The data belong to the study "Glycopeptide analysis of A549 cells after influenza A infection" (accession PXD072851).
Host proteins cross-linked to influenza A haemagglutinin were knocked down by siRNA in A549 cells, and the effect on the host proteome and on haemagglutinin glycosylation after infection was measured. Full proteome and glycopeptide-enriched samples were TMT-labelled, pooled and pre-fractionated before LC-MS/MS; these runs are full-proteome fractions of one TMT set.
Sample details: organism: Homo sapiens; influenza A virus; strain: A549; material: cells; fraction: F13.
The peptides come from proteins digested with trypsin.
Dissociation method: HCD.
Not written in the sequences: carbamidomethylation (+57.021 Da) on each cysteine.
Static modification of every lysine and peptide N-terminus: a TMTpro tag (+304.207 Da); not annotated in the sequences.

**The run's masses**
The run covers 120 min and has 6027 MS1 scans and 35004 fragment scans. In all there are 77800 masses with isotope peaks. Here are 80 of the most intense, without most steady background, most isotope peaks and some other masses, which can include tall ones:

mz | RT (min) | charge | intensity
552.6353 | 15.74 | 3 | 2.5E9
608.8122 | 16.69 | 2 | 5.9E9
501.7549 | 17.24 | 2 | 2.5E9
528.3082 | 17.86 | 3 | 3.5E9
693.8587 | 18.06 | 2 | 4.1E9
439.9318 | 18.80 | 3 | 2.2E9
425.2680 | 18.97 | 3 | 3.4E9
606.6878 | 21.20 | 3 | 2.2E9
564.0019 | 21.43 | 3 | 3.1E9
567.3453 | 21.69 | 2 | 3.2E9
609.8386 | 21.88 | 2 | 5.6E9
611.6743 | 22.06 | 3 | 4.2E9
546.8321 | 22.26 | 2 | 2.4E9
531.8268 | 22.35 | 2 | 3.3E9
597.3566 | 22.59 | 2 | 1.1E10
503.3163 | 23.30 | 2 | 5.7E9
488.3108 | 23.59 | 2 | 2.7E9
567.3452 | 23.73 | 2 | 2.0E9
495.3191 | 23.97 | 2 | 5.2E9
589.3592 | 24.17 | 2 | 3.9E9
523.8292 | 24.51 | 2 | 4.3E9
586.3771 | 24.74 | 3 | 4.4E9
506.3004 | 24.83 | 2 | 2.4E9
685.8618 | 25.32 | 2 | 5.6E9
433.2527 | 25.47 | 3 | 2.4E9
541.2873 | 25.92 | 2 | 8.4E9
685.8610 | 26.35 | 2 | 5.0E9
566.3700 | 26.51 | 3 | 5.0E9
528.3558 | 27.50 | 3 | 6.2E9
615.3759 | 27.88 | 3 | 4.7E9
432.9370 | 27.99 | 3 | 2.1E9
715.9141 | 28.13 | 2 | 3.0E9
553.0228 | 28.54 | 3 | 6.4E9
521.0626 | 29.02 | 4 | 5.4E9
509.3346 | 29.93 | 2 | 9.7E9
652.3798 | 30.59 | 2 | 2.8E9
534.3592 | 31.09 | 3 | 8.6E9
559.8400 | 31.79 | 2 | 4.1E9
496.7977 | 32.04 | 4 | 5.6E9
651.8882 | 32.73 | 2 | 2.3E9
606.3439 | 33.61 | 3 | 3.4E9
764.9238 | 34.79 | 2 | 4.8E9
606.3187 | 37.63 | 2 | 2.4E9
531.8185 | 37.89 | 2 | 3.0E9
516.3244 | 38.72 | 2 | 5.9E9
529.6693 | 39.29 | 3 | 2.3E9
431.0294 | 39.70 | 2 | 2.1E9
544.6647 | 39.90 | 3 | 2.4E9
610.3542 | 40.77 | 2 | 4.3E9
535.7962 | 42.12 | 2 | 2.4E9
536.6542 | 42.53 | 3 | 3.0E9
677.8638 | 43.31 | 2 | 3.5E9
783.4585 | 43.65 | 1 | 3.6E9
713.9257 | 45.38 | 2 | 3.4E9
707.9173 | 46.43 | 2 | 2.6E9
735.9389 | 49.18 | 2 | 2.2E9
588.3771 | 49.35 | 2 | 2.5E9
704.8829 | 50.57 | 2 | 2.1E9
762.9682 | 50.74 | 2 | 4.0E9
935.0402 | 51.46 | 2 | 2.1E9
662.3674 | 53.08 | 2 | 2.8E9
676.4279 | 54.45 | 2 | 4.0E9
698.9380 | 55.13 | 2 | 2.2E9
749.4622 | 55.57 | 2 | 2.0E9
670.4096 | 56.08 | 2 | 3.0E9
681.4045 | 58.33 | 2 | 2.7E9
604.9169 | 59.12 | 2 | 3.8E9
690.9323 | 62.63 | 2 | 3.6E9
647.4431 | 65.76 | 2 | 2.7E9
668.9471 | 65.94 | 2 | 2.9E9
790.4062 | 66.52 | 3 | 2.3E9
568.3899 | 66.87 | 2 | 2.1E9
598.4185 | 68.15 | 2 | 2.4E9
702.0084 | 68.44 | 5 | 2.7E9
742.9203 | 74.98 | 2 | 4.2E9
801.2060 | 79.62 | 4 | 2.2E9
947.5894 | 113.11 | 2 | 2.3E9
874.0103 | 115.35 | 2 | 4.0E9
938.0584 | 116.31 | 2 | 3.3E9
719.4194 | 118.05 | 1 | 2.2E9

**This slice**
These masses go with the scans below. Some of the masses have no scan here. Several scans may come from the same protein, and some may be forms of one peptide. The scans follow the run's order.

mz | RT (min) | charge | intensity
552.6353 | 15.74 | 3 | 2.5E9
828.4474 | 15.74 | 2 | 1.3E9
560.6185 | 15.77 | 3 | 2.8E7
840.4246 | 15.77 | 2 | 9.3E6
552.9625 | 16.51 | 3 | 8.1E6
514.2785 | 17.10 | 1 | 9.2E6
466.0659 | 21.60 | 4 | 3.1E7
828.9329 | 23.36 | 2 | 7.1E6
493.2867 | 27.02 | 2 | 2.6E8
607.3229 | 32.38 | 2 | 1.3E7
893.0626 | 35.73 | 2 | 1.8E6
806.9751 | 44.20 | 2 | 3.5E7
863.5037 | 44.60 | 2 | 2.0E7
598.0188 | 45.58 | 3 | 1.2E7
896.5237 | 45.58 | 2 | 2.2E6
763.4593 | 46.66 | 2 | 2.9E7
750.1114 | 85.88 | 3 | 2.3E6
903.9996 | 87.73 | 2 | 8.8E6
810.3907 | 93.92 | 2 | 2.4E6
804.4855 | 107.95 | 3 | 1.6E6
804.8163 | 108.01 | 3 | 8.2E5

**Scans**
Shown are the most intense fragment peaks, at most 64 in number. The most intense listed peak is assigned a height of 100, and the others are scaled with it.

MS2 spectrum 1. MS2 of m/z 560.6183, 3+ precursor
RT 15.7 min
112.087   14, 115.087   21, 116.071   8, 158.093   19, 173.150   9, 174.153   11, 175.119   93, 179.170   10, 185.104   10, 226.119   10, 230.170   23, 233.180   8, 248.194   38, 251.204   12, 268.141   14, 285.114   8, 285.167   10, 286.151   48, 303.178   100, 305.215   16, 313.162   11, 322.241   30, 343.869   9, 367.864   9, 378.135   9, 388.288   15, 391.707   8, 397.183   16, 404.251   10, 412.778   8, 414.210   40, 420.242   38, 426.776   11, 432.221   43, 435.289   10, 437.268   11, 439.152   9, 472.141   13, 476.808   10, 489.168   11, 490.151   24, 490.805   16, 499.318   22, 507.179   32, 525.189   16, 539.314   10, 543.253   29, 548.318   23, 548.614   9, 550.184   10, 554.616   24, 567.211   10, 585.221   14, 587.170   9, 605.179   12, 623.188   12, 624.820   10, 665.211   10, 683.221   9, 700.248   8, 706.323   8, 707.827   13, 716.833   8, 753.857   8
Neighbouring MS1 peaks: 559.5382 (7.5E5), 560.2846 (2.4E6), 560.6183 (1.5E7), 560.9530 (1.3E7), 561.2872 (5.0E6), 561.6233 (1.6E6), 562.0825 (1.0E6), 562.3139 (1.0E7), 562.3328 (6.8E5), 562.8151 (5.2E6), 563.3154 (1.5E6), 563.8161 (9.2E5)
Fragment annotation: y1 (175.119), y2 (303.178), y3 (432.221), y4 (585.221), y5 (700.248), b1 (420.242), b2^2 (426.776), b3^2 (490.805), b4^2 (548.318), b5^2 (624.820), y1-NH3 (158.093), y2-H2O (285.167), y2-NH3 (286.151), y3-H2O (414.210), y4-H2O (567.211), y5-NH3 (683.221), b4-H2O^2 (539.314), p-H2O^3 (554.616), Imm-R-NH3 (112.087), cleaved tag (305.215)
ID: DKQDEEQR with an aluminium ion in place of three protons (+23.958 Da) (unlocalised)
Assignment confidence: 90%

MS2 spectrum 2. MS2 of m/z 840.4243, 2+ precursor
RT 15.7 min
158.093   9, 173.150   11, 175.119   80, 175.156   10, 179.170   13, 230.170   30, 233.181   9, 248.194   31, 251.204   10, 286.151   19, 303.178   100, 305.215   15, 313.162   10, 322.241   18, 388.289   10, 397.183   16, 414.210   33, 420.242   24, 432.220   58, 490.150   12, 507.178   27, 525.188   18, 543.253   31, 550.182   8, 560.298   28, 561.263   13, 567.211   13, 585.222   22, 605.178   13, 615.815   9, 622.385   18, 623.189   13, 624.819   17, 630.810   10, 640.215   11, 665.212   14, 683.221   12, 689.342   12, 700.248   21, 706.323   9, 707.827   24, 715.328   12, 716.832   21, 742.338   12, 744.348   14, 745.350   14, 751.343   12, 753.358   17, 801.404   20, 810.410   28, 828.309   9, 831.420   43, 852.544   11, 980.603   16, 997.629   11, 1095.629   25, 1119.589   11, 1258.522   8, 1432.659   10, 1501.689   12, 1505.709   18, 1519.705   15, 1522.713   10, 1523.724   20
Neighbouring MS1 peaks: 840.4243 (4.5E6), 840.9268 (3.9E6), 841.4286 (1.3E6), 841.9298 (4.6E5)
Same neutral mass as scan 1, at another charge and at about the same time. Recurring here: scan 1's b1, b5^2, y1, y2, y3, y4 and y5.
Fragment annotation: y1 (175.119), y2 (303.178), y3 (432.220), y4 (585.222), y5 (700.248), y6 (828.309), y7^2 (630.810), b1 (420.242), b2 (852.544), b3 (980.603), b4 (1095.629), b5^2 (624.819), b6^2 (689.342), y1-NH3 (158.093), y2-NH3 (286.151), y3-H2O (414.210), y4-H2O (567.211), y5-NH3 (683.221), b5-H2O^2 (615.815), p-H2O^2 (831.420), cleaved tag (305.215)
ID: DKQDEEQR + an aluminium ion in place of three protons (+23.958 Da) (site open)
Assignment confidence: 90%

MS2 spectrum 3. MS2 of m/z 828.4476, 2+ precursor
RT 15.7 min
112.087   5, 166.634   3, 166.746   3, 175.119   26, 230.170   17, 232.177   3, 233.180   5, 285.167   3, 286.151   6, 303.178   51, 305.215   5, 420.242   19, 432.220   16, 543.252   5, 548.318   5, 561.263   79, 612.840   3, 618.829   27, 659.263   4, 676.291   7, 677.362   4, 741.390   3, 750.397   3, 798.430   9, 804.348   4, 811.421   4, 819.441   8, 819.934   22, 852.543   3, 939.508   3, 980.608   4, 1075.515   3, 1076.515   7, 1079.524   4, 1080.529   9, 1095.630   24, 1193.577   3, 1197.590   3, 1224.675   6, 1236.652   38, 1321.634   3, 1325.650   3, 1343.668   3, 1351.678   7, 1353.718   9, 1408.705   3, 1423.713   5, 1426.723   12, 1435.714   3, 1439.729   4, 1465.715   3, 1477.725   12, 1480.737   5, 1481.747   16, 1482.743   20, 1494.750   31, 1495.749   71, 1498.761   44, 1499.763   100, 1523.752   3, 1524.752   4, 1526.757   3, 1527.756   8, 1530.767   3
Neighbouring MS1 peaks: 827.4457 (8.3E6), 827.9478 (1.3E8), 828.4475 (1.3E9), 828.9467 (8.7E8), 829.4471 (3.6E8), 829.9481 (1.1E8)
Compared with scan 1, this peptide measures about 23.95 Da lighter. Shared peaks include scan 1's b1, b4^2, y1, y2 and y3. Moved by the same mass, divided by the ion's charge: that scan's b5^2 to 612.840, y4 to 561.263, y5 to 676.291.
Fragment annotation: y1 (175.119), y2 (303.178), y3 (432.220), y4 (561.263), y5 (676.291), y6 (804.348), y7 (1236.652), y7^2 (618.829), b1 (420.242), b2 (852.543), b3 (980.608), b4 (1095.630), b4^2 (548.318), b5 (1224.675), b5^2 (612.840), b6 (1353.718), b6^2 (677.362), b7^2 (741.390), y2-H2O (285.167), y2-NH3 (286.151), y4-H2O (543.252), y5-NH3 (659.263), p-H2O^2 (819.441), p-NH3^2 (819.934), Imm-R-NH3 (112.087), cleaved tag (305.215)
ID: DKQDEEQR
Assignment confidence: 99%

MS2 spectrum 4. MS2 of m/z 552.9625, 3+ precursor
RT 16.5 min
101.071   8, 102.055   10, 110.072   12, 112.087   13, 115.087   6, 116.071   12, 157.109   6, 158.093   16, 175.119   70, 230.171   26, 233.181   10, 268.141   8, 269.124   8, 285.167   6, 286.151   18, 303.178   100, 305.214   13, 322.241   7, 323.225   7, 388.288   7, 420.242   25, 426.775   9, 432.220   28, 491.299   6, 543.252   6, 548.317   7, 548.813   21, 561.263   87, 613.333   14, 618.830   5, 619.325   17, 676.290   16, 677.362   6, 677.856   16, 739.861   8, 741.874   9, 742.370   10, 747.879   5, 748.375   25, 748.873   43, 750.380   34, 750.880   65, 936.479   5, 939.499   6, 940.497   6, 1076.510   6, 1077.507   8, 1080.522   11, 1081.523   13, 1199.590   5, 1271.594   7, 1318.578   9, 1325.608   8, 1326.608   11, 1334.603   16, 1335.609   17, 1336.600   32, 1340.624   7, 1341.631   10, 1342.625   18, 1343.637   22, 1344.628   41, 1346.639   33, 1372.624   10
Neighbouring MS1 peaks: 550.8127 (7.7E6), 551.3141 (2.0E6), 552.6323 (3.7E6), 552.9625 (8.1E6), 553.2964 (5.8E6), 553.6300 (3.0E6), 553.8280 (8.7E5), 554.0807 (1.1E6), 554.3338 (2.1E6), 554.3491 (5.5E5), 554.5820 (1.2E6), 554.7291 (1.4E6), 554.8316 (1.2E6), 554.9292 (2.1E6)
Compared with scan 3, this peptide measures about 0.99 Da heavier. Shared peaks include scan 3's b1, y1, y2, y3, y4 and y5. Moved by the same mass, divided by the ion's charge: scan 3's b4^2 to 548.813, b5^2 to 613.333, b6^2 to 677.856, b7^2 to 741.874, y7^2 to 619.325.
Fragment annotation: y1 (175.119), y2 (303.178), y3 (432.220), y4 (561.263), y5 (676.290), y7^2 (619.325), b1 (420.242), b2^2 (426.775), b3^2 (491.299), b4^2 (548.813), b5^2 (613.333), b6^2 (677.856), b7^2 (741.874), y1-H2O (157.109), y1-NH3 (158.093), y2-H2O (285.167), y2-NH3 (286.151), y4-H2O (543.252), Imm-Q (101.071), Imm-E (102.055), Imm-R-NH3 (112.087), cleaved tag (305.214), b7^2+i (742.370)
ID: DKQ[Deamidated]DEEQR
Assignment confidence: 99%

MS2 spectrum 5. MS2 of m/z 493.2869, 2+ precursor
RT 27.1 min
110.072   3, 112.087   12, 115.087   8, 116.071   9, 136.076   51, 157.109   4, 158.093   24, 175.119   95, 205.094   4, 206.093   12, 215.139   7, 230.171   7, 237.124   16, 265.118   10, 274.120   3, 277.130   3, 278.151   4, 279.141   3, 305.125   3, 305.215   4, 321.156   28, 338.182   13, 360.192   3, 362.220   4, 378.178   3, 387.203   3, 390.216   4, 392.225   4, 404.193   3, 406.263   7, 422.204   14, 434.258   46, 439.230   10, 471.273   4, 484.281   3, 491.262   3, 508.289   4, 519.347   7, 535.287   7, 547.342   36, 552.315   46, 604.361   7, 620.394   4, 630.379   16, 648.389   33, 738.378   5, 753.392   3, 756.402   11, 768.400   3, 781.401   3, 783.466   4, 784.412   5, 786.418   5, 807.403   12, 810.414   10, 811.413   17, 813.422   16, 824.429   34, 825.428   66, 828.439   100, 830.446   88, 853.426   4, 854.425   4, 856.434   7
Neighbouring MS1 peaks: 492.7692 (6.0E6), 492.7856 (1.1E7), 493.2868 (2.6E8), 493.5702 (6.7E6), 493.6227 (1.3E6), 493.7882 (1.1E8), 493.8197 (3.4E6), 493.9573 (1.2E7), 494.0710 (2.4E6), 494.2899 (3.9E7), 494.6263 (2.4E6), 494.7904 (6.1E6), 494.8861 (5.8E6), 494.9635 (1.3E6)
Fragment annotation: no ion series assigned
ID: not identified

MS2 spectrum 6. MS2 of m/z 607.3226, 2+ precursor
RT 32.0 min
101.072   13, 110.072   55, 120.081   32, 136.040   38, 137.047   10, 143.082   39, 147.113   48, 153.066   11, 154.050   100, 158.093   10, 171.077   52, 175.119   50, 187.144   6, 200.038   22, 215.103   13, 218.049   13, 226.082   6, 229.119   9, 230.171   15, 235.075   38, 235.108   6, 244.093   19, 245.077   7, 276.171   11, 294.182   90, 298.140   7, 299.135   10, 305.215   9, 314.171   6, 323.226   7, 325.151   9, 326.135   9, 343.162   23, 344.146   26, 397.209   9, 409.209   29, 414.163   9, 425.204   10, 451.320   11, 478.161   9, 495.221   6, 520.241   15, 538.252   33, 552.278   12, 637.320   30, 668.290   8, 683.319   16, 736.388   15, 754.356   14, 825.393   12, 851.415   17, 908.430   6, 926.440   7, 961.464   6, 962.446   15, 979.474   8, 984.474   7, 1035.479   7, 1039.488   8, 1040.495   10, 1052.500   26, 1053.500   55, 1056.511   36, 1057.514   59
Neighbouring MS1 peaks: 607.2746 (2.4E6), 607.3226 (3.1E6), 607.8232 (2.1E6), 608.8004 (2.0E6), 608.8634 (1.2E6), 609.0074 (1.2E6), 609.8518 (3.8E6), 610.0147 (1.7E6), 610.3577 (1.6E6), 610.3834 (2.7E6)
Fragment annotation: y1 (175.119), b2 (552.278), b3 (683.319), b4 (754.356), b5 (825.393), b6 (926.440), y1-NH3 (158.093), b6-H2O (908.430), cleaved tag (305.215)
ID: SCMAATLR
Assignment confidence: 90%

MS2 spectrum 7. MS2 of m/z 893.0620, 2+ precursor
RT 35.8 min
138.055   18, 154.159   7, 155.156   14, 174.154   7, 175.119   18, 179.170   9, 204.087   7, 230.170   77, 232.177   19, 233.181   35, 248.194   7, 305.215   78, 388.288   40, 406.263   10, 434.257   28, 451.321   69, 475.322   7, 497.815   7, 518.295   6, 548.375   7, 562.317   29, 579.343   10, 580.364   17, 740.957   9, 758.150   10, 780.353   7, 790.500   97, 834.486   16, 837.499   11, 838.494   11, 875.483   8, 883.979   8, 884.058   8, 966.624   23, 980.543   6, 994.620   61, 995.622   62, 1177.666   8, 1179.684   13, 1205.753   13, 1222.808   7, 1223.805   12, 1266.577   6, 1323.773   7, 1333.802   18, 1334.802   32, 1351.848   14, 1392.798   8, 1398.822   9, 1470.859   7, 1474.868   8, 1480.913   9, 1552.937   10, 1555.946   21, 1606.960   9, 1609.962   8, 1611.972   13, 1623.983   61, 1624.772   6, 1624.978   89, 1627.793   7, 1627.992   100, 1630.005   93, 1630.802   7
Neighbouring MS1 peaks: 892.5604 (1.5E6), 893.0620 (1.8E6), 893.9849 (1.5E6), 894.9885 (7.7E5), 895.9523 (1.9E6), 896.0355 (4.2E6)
Fragment annotation: y1 (451.321), y2 (580.364), y4 (790.500), y5 (1222.808), b1 (434.257), b2 (562.317), b3 (994.620), b6 (1333.802), a1 (406.263), a3 (966.624), cleaved tag (305.215), b3+i (995.622), y5+i (1223.805), b6+i (1334.802)
ID: EQKPLEK with an M+1 precursor
Assignment confidence: 95%

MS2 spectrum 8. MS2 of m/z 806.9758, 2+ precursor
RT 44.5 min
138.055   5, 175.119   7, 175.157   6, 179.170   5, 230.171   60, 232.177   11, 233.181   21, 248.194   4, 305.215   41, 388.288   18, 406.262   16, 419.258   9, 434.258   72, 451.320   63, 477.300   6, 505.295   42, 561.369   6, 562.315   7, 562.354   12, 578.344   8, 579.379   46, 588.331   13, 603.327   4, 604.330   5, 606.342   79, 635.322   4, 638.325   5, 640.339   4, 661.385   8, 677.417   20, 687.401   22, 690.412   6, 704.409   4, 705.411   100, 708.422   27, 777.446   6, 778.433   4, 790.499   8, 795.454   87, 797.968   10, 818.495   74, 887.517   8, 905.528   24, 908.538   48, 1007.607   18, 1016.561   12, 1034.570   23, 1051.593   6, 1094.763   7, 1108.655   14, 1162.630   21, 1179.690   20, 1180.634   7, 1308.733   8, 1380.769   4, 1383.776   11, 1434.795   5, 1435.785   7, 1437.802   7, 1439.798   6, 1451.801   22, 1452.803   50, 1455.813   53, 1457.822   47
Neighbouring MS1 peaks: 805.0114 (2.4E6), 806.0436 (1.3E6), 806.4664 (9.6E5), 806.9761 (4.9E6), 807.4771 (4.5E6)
Fragment annotation: y1 (451.320), y2 (579.379), y3 (708.422), y4 (795.454), y5 (908.538), y6 (1007.607), y7 (1108.655), y8 (1179.690), b1 (434.258), b2 (505.295), b3 (606.342), b4 (705.411), b5 (818.495), b6 (905.528), b7 (1034.570), b8 (1162.630), y2-H2O (561.369), y2-NH3 (562.354), y3-H2O (690.412), y4-H2O (777.446), y4-NH3 (778.433), b3-H2O (588.331), b4-H2O (687.401), b6-H2O (887.517), b7-H2O (1016.561), a1 (406.262), a2 (477.300), a3 (578.344), a4 (677.417), a5 (790.499), p-H2O^2 (797.968), cleaved tag (305.215)
ID: EATVISEQK
Assignment confidence: 99%

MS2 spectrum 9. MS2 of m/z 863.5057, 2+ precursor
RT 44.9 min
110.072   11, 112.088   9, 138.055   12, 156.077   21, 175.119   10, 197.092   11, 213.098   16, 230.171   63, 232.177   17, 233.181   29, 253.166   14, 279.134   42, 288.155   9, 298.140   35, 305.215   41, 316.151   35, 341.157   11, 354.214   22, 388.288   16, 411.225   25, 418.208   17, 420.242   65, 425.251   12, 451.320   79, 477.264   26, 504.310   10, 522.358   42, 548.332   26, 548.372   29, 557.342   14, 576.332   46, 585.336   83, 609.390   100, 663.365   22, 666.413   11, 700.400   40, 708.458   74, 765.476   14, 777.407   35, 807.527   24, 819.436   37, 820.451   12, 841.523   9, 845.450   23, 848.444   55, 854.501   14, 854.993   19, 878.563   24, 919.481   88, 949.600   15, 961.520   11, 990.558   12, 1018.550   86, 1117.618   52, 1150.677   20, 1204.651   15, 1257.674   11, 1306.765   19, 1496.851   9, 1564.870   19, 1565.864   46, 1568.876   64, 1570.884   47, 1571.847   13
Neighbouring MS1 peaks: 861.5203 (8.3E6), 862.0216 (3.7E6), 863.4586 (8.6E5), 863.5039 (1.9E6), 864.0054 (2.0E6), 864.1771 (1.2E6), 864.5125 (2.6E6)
Fragment annotation: y1 (451.320), y2 (522.358), y3 (609.390), y4 (708.458), y5 (807.527), y6 (878.563), y7 (949.600), y9 (1150.677), y11 (1306.765), b1 (420.242), b2 (477.264), b3 (576.332), b4 (663.365), b5 (777.407), b6 (848.444), b7 (919.481), b8 (1018.550), b9 (1117.618), b10 (1204.651), b11-H2O (1257.674), a3 (548.332), a6 (820.451), a8 (990.558), p-H2O^2 (854.501), p-NH3^2 (854.993), cleaved tag (305.215)
ID: DGVSNAAVVSAK
Assignment confidence: 99%

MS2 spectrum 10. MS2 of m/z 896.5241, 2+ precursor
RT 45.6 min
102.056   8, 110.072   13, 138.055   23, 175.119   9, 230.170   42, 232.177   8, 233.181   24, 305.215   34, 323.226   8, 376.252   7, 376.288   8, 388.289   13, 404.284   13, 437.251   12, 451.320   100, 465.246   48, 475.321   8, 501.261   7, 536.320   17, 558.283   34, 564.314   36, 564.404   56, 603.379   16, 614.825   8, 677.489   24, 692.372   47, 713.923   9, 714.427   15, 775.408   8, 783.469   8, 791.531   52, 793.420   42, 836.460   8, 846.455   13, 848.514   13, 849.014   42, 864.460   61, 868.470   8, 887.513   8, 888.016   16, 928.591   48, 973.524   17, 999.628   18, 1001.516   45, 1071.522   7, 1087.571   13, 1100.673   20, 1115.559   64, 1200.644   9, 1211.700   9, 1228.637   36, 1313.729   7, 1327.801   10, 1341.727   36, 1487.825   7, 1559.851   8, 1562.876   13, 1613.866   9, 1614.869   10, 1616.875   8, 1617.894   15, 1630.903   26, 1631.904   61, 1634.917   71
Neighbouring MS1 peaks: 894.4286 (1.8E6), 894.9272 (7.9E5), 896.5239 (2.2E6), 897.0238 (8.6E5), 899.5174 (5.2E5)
Fragment annotation: y1 (451.320), y2 (564.404), y3 (677.489), y4 (791.531), y5 (928.591), y6 (999.628), y7 (1100.673), y9 (1327.801), b1 (465.246), b2 (564.314), b3 (692.372), b4 (793.420), b5 (864.460), b6 (1001.516), b6^2 (501.261), b7 (1115.559), b7^2 (558.283), b8 (1228.637), b8^2 (614.825), b9 (1341.727), y8-NH3 (1211.700), b4-H2O (775.408), b5-H2O (846.455), a1 (437.251), a2 (536.320), a5 (836.460), a6 (973.524), a7 (1087.571), a8 (1200.644), a9 (1313.729), p-H2O^2 (887.513), p-NH3^2 (888.016), Imm-H (110.072), cleaved tag (305.215)
ID: CVQTAHNILK
Assignment confidence: 99%

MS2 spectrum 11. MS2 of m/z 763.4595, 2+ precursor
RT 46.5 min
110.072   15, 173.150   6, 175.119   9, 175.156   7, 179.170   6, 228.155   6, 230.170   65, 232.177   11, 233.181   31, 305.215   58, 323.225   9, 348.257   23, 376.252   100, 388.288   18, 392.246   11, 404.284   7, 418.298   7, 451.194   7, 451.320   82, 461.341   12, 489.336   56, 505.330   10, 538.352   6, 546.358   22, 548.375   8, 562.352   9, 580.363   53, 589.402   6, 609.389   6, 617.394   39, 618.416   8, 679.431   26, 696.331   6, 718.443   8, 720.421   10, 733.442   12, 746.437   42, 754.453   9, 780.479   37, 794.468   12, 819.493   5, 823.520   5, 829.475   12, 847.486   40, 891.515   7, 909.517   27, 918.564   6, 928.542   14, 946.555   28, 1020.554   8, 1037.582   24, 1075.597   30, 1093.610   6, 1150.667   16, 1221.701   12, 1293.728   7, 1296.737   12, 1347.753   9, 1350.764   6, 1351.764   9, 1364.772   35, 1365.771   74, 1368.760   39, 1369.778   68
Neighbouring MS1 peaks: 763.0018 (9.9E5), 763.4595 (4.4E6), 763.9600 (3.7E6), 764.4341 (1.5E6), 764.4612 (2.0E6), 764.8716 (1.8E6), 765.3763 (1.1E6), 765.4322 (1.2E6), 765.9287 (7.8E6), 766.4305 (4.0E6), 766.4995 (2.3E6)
Fragment annotation: y1 (451.320), y2 (580.363), y3 (679.431), y4 (780.479), y5 (909.517), y6 (1037.582), y7 (1150.667), b1 (376.252), b2 (489.336), b3 (617.394), b4 (746.437), b5 (847.486), b6 (946.555), b7 (1075.597), y2-H2O (562.352), y5-H2O (891.515), y6-NH3 (1020.554), b5-H2O (829.475), b6-H2O (928.542), a1 (348.257), a2 (461.341), a3 (589.402), a4 (718.443), a5 (819.493), a6 (918.564), p-H2O^2 (754.453), cleaved tag (305.215)
ID: AIQETVEK
Assignment confidence: 99%

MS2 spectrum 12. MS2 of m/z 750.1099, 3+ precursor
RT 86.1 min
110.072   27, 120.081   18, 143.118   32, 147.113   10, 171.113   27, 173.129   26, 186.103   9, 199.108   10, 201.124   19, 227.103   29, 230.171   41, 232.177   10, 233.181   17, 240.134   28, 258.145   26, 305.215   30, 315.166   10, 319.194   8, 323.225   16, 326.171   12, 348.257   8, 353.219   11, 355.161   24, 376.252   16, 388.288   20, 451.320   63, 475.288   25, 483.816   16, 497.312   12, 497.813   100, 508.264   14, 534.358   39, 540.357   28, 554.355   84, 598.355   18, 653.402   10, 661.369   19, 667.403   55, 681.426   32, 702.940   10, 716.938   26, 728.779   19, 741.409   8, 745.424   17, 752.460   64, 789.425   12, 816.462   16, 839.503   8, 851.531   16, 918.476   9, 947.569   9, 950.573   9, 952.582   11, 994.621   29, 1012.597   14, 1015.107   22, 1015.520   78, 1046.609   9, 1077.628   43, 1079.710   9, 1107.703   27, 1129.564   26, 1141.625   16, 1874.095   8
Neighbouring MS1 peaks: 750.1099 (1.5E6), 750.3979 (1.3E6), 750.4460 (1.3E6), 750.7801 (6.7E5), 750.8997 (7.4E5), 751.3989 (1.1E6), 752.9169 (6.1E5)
Fragment annotation: y1 (451.320), y2 (598.355), y3 (745.424), y4 (816.462), y7 (1141.625), b1 (376.252), b4 (994.621), b4^2 (497.813), b5 (1107.703), b5^2 (554.355), b7^2 (667.403), b8^2 (716.938), b9^2 (752.460), y2-CH4SO (534.358), y3-CH4SO (681.426), y5-CH4SO (851.531), y7-CH4SO (1077.628), a1 (348.257), a5 (1079.710), p-CH4SO^3 (728.779), internal-PEV (326.171), Imm-F (120.081), cleaved tag (305.215)
ID: AKGEIPEVAFM[Oxidation]K
Assignment confidence: 99%

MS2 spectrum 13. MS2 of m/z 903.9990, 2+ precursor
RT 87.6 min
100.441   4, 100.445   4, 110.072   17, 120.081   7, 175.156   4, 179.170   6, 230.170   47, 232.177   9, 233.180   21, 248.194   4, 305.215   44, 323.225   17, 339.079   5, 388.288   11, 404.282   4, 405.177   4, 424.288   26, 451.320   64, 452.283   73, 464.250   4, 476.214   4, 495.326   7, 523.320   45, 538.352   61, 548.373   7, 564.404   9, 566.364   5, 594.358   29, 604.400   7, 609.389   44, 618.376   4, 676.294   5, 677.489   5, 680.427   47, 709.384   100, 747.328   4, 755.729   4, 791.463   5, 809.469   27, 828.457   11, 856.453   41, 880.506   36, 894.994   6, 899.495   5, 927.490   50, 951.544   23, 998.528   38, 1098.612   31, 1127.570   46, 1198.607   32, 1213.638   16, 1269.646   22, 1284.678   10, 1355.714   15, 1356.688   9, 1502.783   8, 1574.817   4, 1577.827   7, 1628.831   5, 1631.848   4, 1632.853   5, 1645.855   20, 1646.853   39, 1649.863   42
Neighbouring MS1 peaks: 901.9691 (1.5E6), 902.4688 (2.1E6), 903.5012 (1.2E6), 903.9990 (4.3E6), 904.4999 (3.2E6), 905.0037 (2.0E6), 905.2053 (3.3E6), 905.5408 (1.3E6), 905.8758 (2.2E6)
Fragment annotation: y1 (451.320), y2 (538.352), y3 (609.389), y4 (680.427), y5 (809.469), y6 (880.506), y7 (951.544), y8 (1098.612), y9 (1213.638), y10 (1284.678), y11 (1355.714), b1 (452.283), b2 (523.320), b3 (594.358), b4 (709.384), b5 (856.453), b6 (927.490), b7 (998.528), b8 (1127.570), b9 (1198.607), b10 (1269.646), b11 (1356.688), y5-H2O (791.463), a1 (424.288), a2 (495.326), a3 (566.364), a5 (828.457), a6 (899.495), p-H2O^2 (894.994), internal-AADF (405.177), Imm-F (120.081), cleaved tag (305.215)
ID: FAADFAAEAASK
Assignment confidence: 99%

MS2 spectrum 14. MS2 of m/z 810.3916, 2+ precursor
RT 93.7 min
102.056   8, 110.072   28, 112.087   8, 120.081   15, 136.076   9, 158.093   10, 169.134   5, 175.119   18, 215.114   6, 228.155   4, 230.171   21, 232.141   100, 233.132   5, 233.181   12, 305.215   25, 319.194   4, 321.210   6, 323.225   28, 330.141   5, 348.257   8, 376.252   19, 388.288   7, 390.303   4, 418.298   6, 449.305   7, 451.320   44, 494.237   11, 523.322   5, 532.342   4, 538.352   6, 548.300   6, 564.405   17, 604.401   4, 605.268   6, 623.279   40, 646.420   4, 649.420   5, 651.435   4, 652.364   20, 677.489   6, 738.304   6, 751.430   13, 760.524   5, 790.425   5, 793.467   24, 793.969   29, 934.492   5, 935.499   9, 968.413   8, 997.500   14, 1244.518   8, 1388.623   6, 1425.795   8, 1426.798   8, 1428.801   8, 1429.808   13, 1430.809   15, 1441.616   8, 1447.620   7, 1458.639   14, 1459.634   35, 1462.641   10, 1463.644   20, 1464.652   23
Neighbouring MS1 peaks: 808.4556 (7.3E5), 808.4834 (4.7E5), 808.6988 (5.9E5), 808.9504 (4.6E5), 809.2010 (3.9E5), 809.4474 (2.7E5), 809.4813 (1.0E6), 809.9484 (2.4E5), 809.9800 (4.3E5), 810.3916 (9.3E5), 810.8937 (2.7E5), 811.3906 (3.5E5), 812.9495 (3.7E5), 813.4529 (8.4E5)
Fragment annotation: y1 (175.119), y2 (232.141), y4 (494.237), y5 (623.279), y6 (738.304), y8 (968.413), y10 (1244.518), b1 (376.252), b2 (523.322), b3 (652.364), b4 (751.430), b6 (997.500), y1-NH3 (158.093), y2-NH3 (215.114), y3-NH3 (330.141), y5-H2O (605.268), a1 (348.257), Imm-E (102.056), Imm-R-NH3 (112.087), Imm-F (120.081), cleaved tag (305.215)
ID: AFEVMDEFDGR
Assignment confidence: 99%

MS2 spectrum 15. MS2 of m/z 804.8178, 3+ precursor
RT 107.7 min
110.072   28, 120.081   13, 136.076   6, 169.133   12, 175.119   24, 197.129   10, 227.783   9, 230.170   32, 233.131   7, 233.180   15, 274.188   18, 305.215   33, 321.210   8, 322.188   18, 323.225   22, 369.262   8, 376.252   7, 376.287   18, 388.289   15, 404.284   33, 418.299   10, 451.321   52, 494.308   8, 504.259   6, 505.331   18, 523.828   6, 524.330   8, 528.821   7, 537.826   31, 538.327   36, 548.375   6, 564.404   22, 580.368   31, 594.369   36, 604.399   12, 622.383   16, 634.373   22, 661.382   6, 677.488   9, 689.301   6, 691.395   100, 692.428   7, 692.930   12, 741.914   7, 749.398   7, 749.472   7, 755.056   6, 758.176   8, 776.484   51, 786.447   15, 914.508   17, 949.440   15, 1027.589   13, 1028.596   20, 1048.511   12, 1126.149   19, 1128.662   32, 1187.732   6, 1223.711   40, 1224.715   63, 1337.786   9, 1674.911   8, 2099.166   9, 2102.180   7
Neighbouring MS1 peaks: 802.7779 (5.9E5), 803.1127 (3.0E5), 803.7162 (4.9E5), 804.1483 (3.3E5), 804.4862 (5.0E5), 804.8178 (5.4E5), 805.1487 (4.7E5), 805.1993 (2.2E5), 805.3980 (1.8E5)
Fragment annotation: y1 (175.119), y2 (274.188), y7 (786.447), y8 (914.508), y9 (1027.589), y11 (1223.711), b1^2 (369.262), b3^2 (494.308), b4^2 (537.826), b5 (1187.732), b5^2 (594.369), b7^2 (692.428), b4-H2O^2 (528.821), Imm-Y (136.076), cleaved tag (305.215), b4^2+i (538.327), b7^2+i (692.930), y9+i (1028.596), y11+i (1224.715)
ID: KYSSIPVIQGIVNEVR with an M+2 precursor
Assignment confidence: 99%

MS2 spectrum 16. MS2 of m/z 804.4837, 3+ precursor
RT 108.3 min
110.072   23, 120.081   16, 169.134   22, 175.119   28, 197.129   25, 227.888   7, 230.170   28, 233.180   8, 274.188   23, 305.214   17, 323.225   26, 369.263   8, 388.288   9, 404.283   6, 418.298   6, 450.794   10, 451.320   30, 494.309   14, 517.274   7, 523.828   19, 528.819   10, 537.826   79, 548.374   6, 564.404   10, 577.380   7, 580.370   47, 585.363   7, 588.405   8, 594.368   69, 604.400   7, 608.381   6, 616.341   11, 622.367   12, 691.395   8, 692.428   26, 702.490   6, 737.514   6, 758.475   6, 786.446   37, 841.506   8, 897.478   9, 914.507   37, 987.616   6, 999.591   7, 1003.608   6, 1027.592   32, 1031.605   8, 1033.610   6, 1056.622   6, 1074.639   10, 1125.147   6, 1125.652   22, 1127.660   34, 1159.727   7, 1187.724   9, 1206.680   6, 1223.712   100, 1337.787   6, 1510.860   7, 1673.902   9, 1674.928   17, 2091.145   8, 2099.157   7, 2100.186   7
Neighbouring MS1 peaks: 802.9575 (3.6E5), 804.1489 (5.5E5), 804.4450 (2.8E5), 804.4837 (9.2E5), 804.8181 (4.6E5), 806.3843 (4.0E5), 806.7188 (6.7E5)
Fragment annotation: y1 (175.119), y2 (274.188), y4 (517.274), y5 (616.341), y7 (786.446), y8 (914.507), y9 (1027.592), y11 (1223.712), y14 (1510.860), b1 (737.514), b1^2 (369.263), b2^2 (450.794), b3 (987.616), b3^2 (494.309), b4 (1074.639), b4^2 (537.826), b5 (1187.724), b5^2 (594.368), b7^2 (692.428), b10^2 (841.506), y8-NH3 (897.478), y11-NH3 (1206.680), b4-H2O^2 (528.819), b5-H2O^2 (585.363), a5 (1159.727), internal-PV-CO (169.134), internal-PV (197.129), internal-PVIQGI (608.381), cleaved tag (305.214)
ID: KYSSIPVIQGIVNEVR with an M+1 precursor
Assignment confidence: 99%

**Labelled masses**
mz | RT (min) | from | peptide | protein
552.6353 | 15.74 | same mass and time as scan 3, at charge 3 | DKQDEEQR | CALR
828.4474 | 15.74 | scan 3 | DKQDEEQR | CALR
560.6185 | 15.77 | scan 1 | DKQDEEQR + an aluminium ion in place of three protons (+23.958 Da) (site open) | CALR
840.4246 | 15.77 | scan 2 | DKQDEEQR with an aluminium ion in place of three protons (+23.958 Da); the site is not settled | CALR
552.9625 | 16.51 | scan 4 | DKQ[Deamidated]DEEQR | CALR
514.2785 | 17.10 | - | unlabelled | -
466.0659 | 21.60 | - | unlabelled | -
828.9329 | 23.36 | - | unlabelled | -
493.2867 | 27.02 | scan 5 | unlabelled | -
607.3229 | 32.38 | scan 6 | SCMAATLR | NXF1
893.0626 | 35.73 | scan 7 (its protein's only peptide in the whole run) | EQKPLEK with an M+1 precursor | SRFBP1 (rests on one peptide)
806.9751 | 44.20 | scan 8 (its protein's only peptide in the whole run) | EATVISEQK | SRFBP1 (rests on one peptide)
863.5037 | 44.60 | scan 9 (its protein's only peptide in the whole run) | DGVSNAAVVSAK | KLHL25 (rests on one peptide)
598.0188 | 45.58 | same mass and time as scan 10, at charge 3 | CVQTAHNILK | UBASH3B
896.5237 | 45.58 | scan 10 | CVQTAHNILK | UBASH3B
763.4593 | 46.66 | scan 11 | AIQETVEK | COG8
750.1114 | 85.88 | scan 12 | AKGEIPEVAFM[Oxidation]K | NXF1
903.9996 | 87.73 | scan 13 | FAADFAAEAASK | UBASH3B
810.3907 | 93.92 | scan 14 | AFEVMDEFDGR | TJP2
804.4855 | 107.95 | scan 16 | KYSSIPVIQGIVNEVR with an M+1 precursor | COG8
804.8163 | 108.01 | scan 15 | KYSSIPVIQGIVNEVR with an M+2 precursor | COG8

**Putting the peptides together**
- Scans 6 and 12: 2 peptides of Nuclear RNA export factor 1 (NXF1, Q9UBU9). These scans cover residues 251-258 and 608-619 of its 619 residues.
- Scans 7 and 8: 2 peptides of Serum response factor-binding protein 1 (SRFBP1, Q8NEF9). These scans cover residues 161-169 and 306-312 of its 429 residues.
- Scans 10 and 13: 2 peptides of Ubiquitin-associated and SH3 domain-containing protein B (UBASH3B, Q8TF42). These scans cover residues 188-199 and 474-483 of its 649 residues.
- Scans 11, 15 and 16: 2 peptides of Conserved oligomeric Golgi complex subunit 8 (COG8, Q96MW5). These scans cover residues 187-202 and 382-389 of its 612 residues.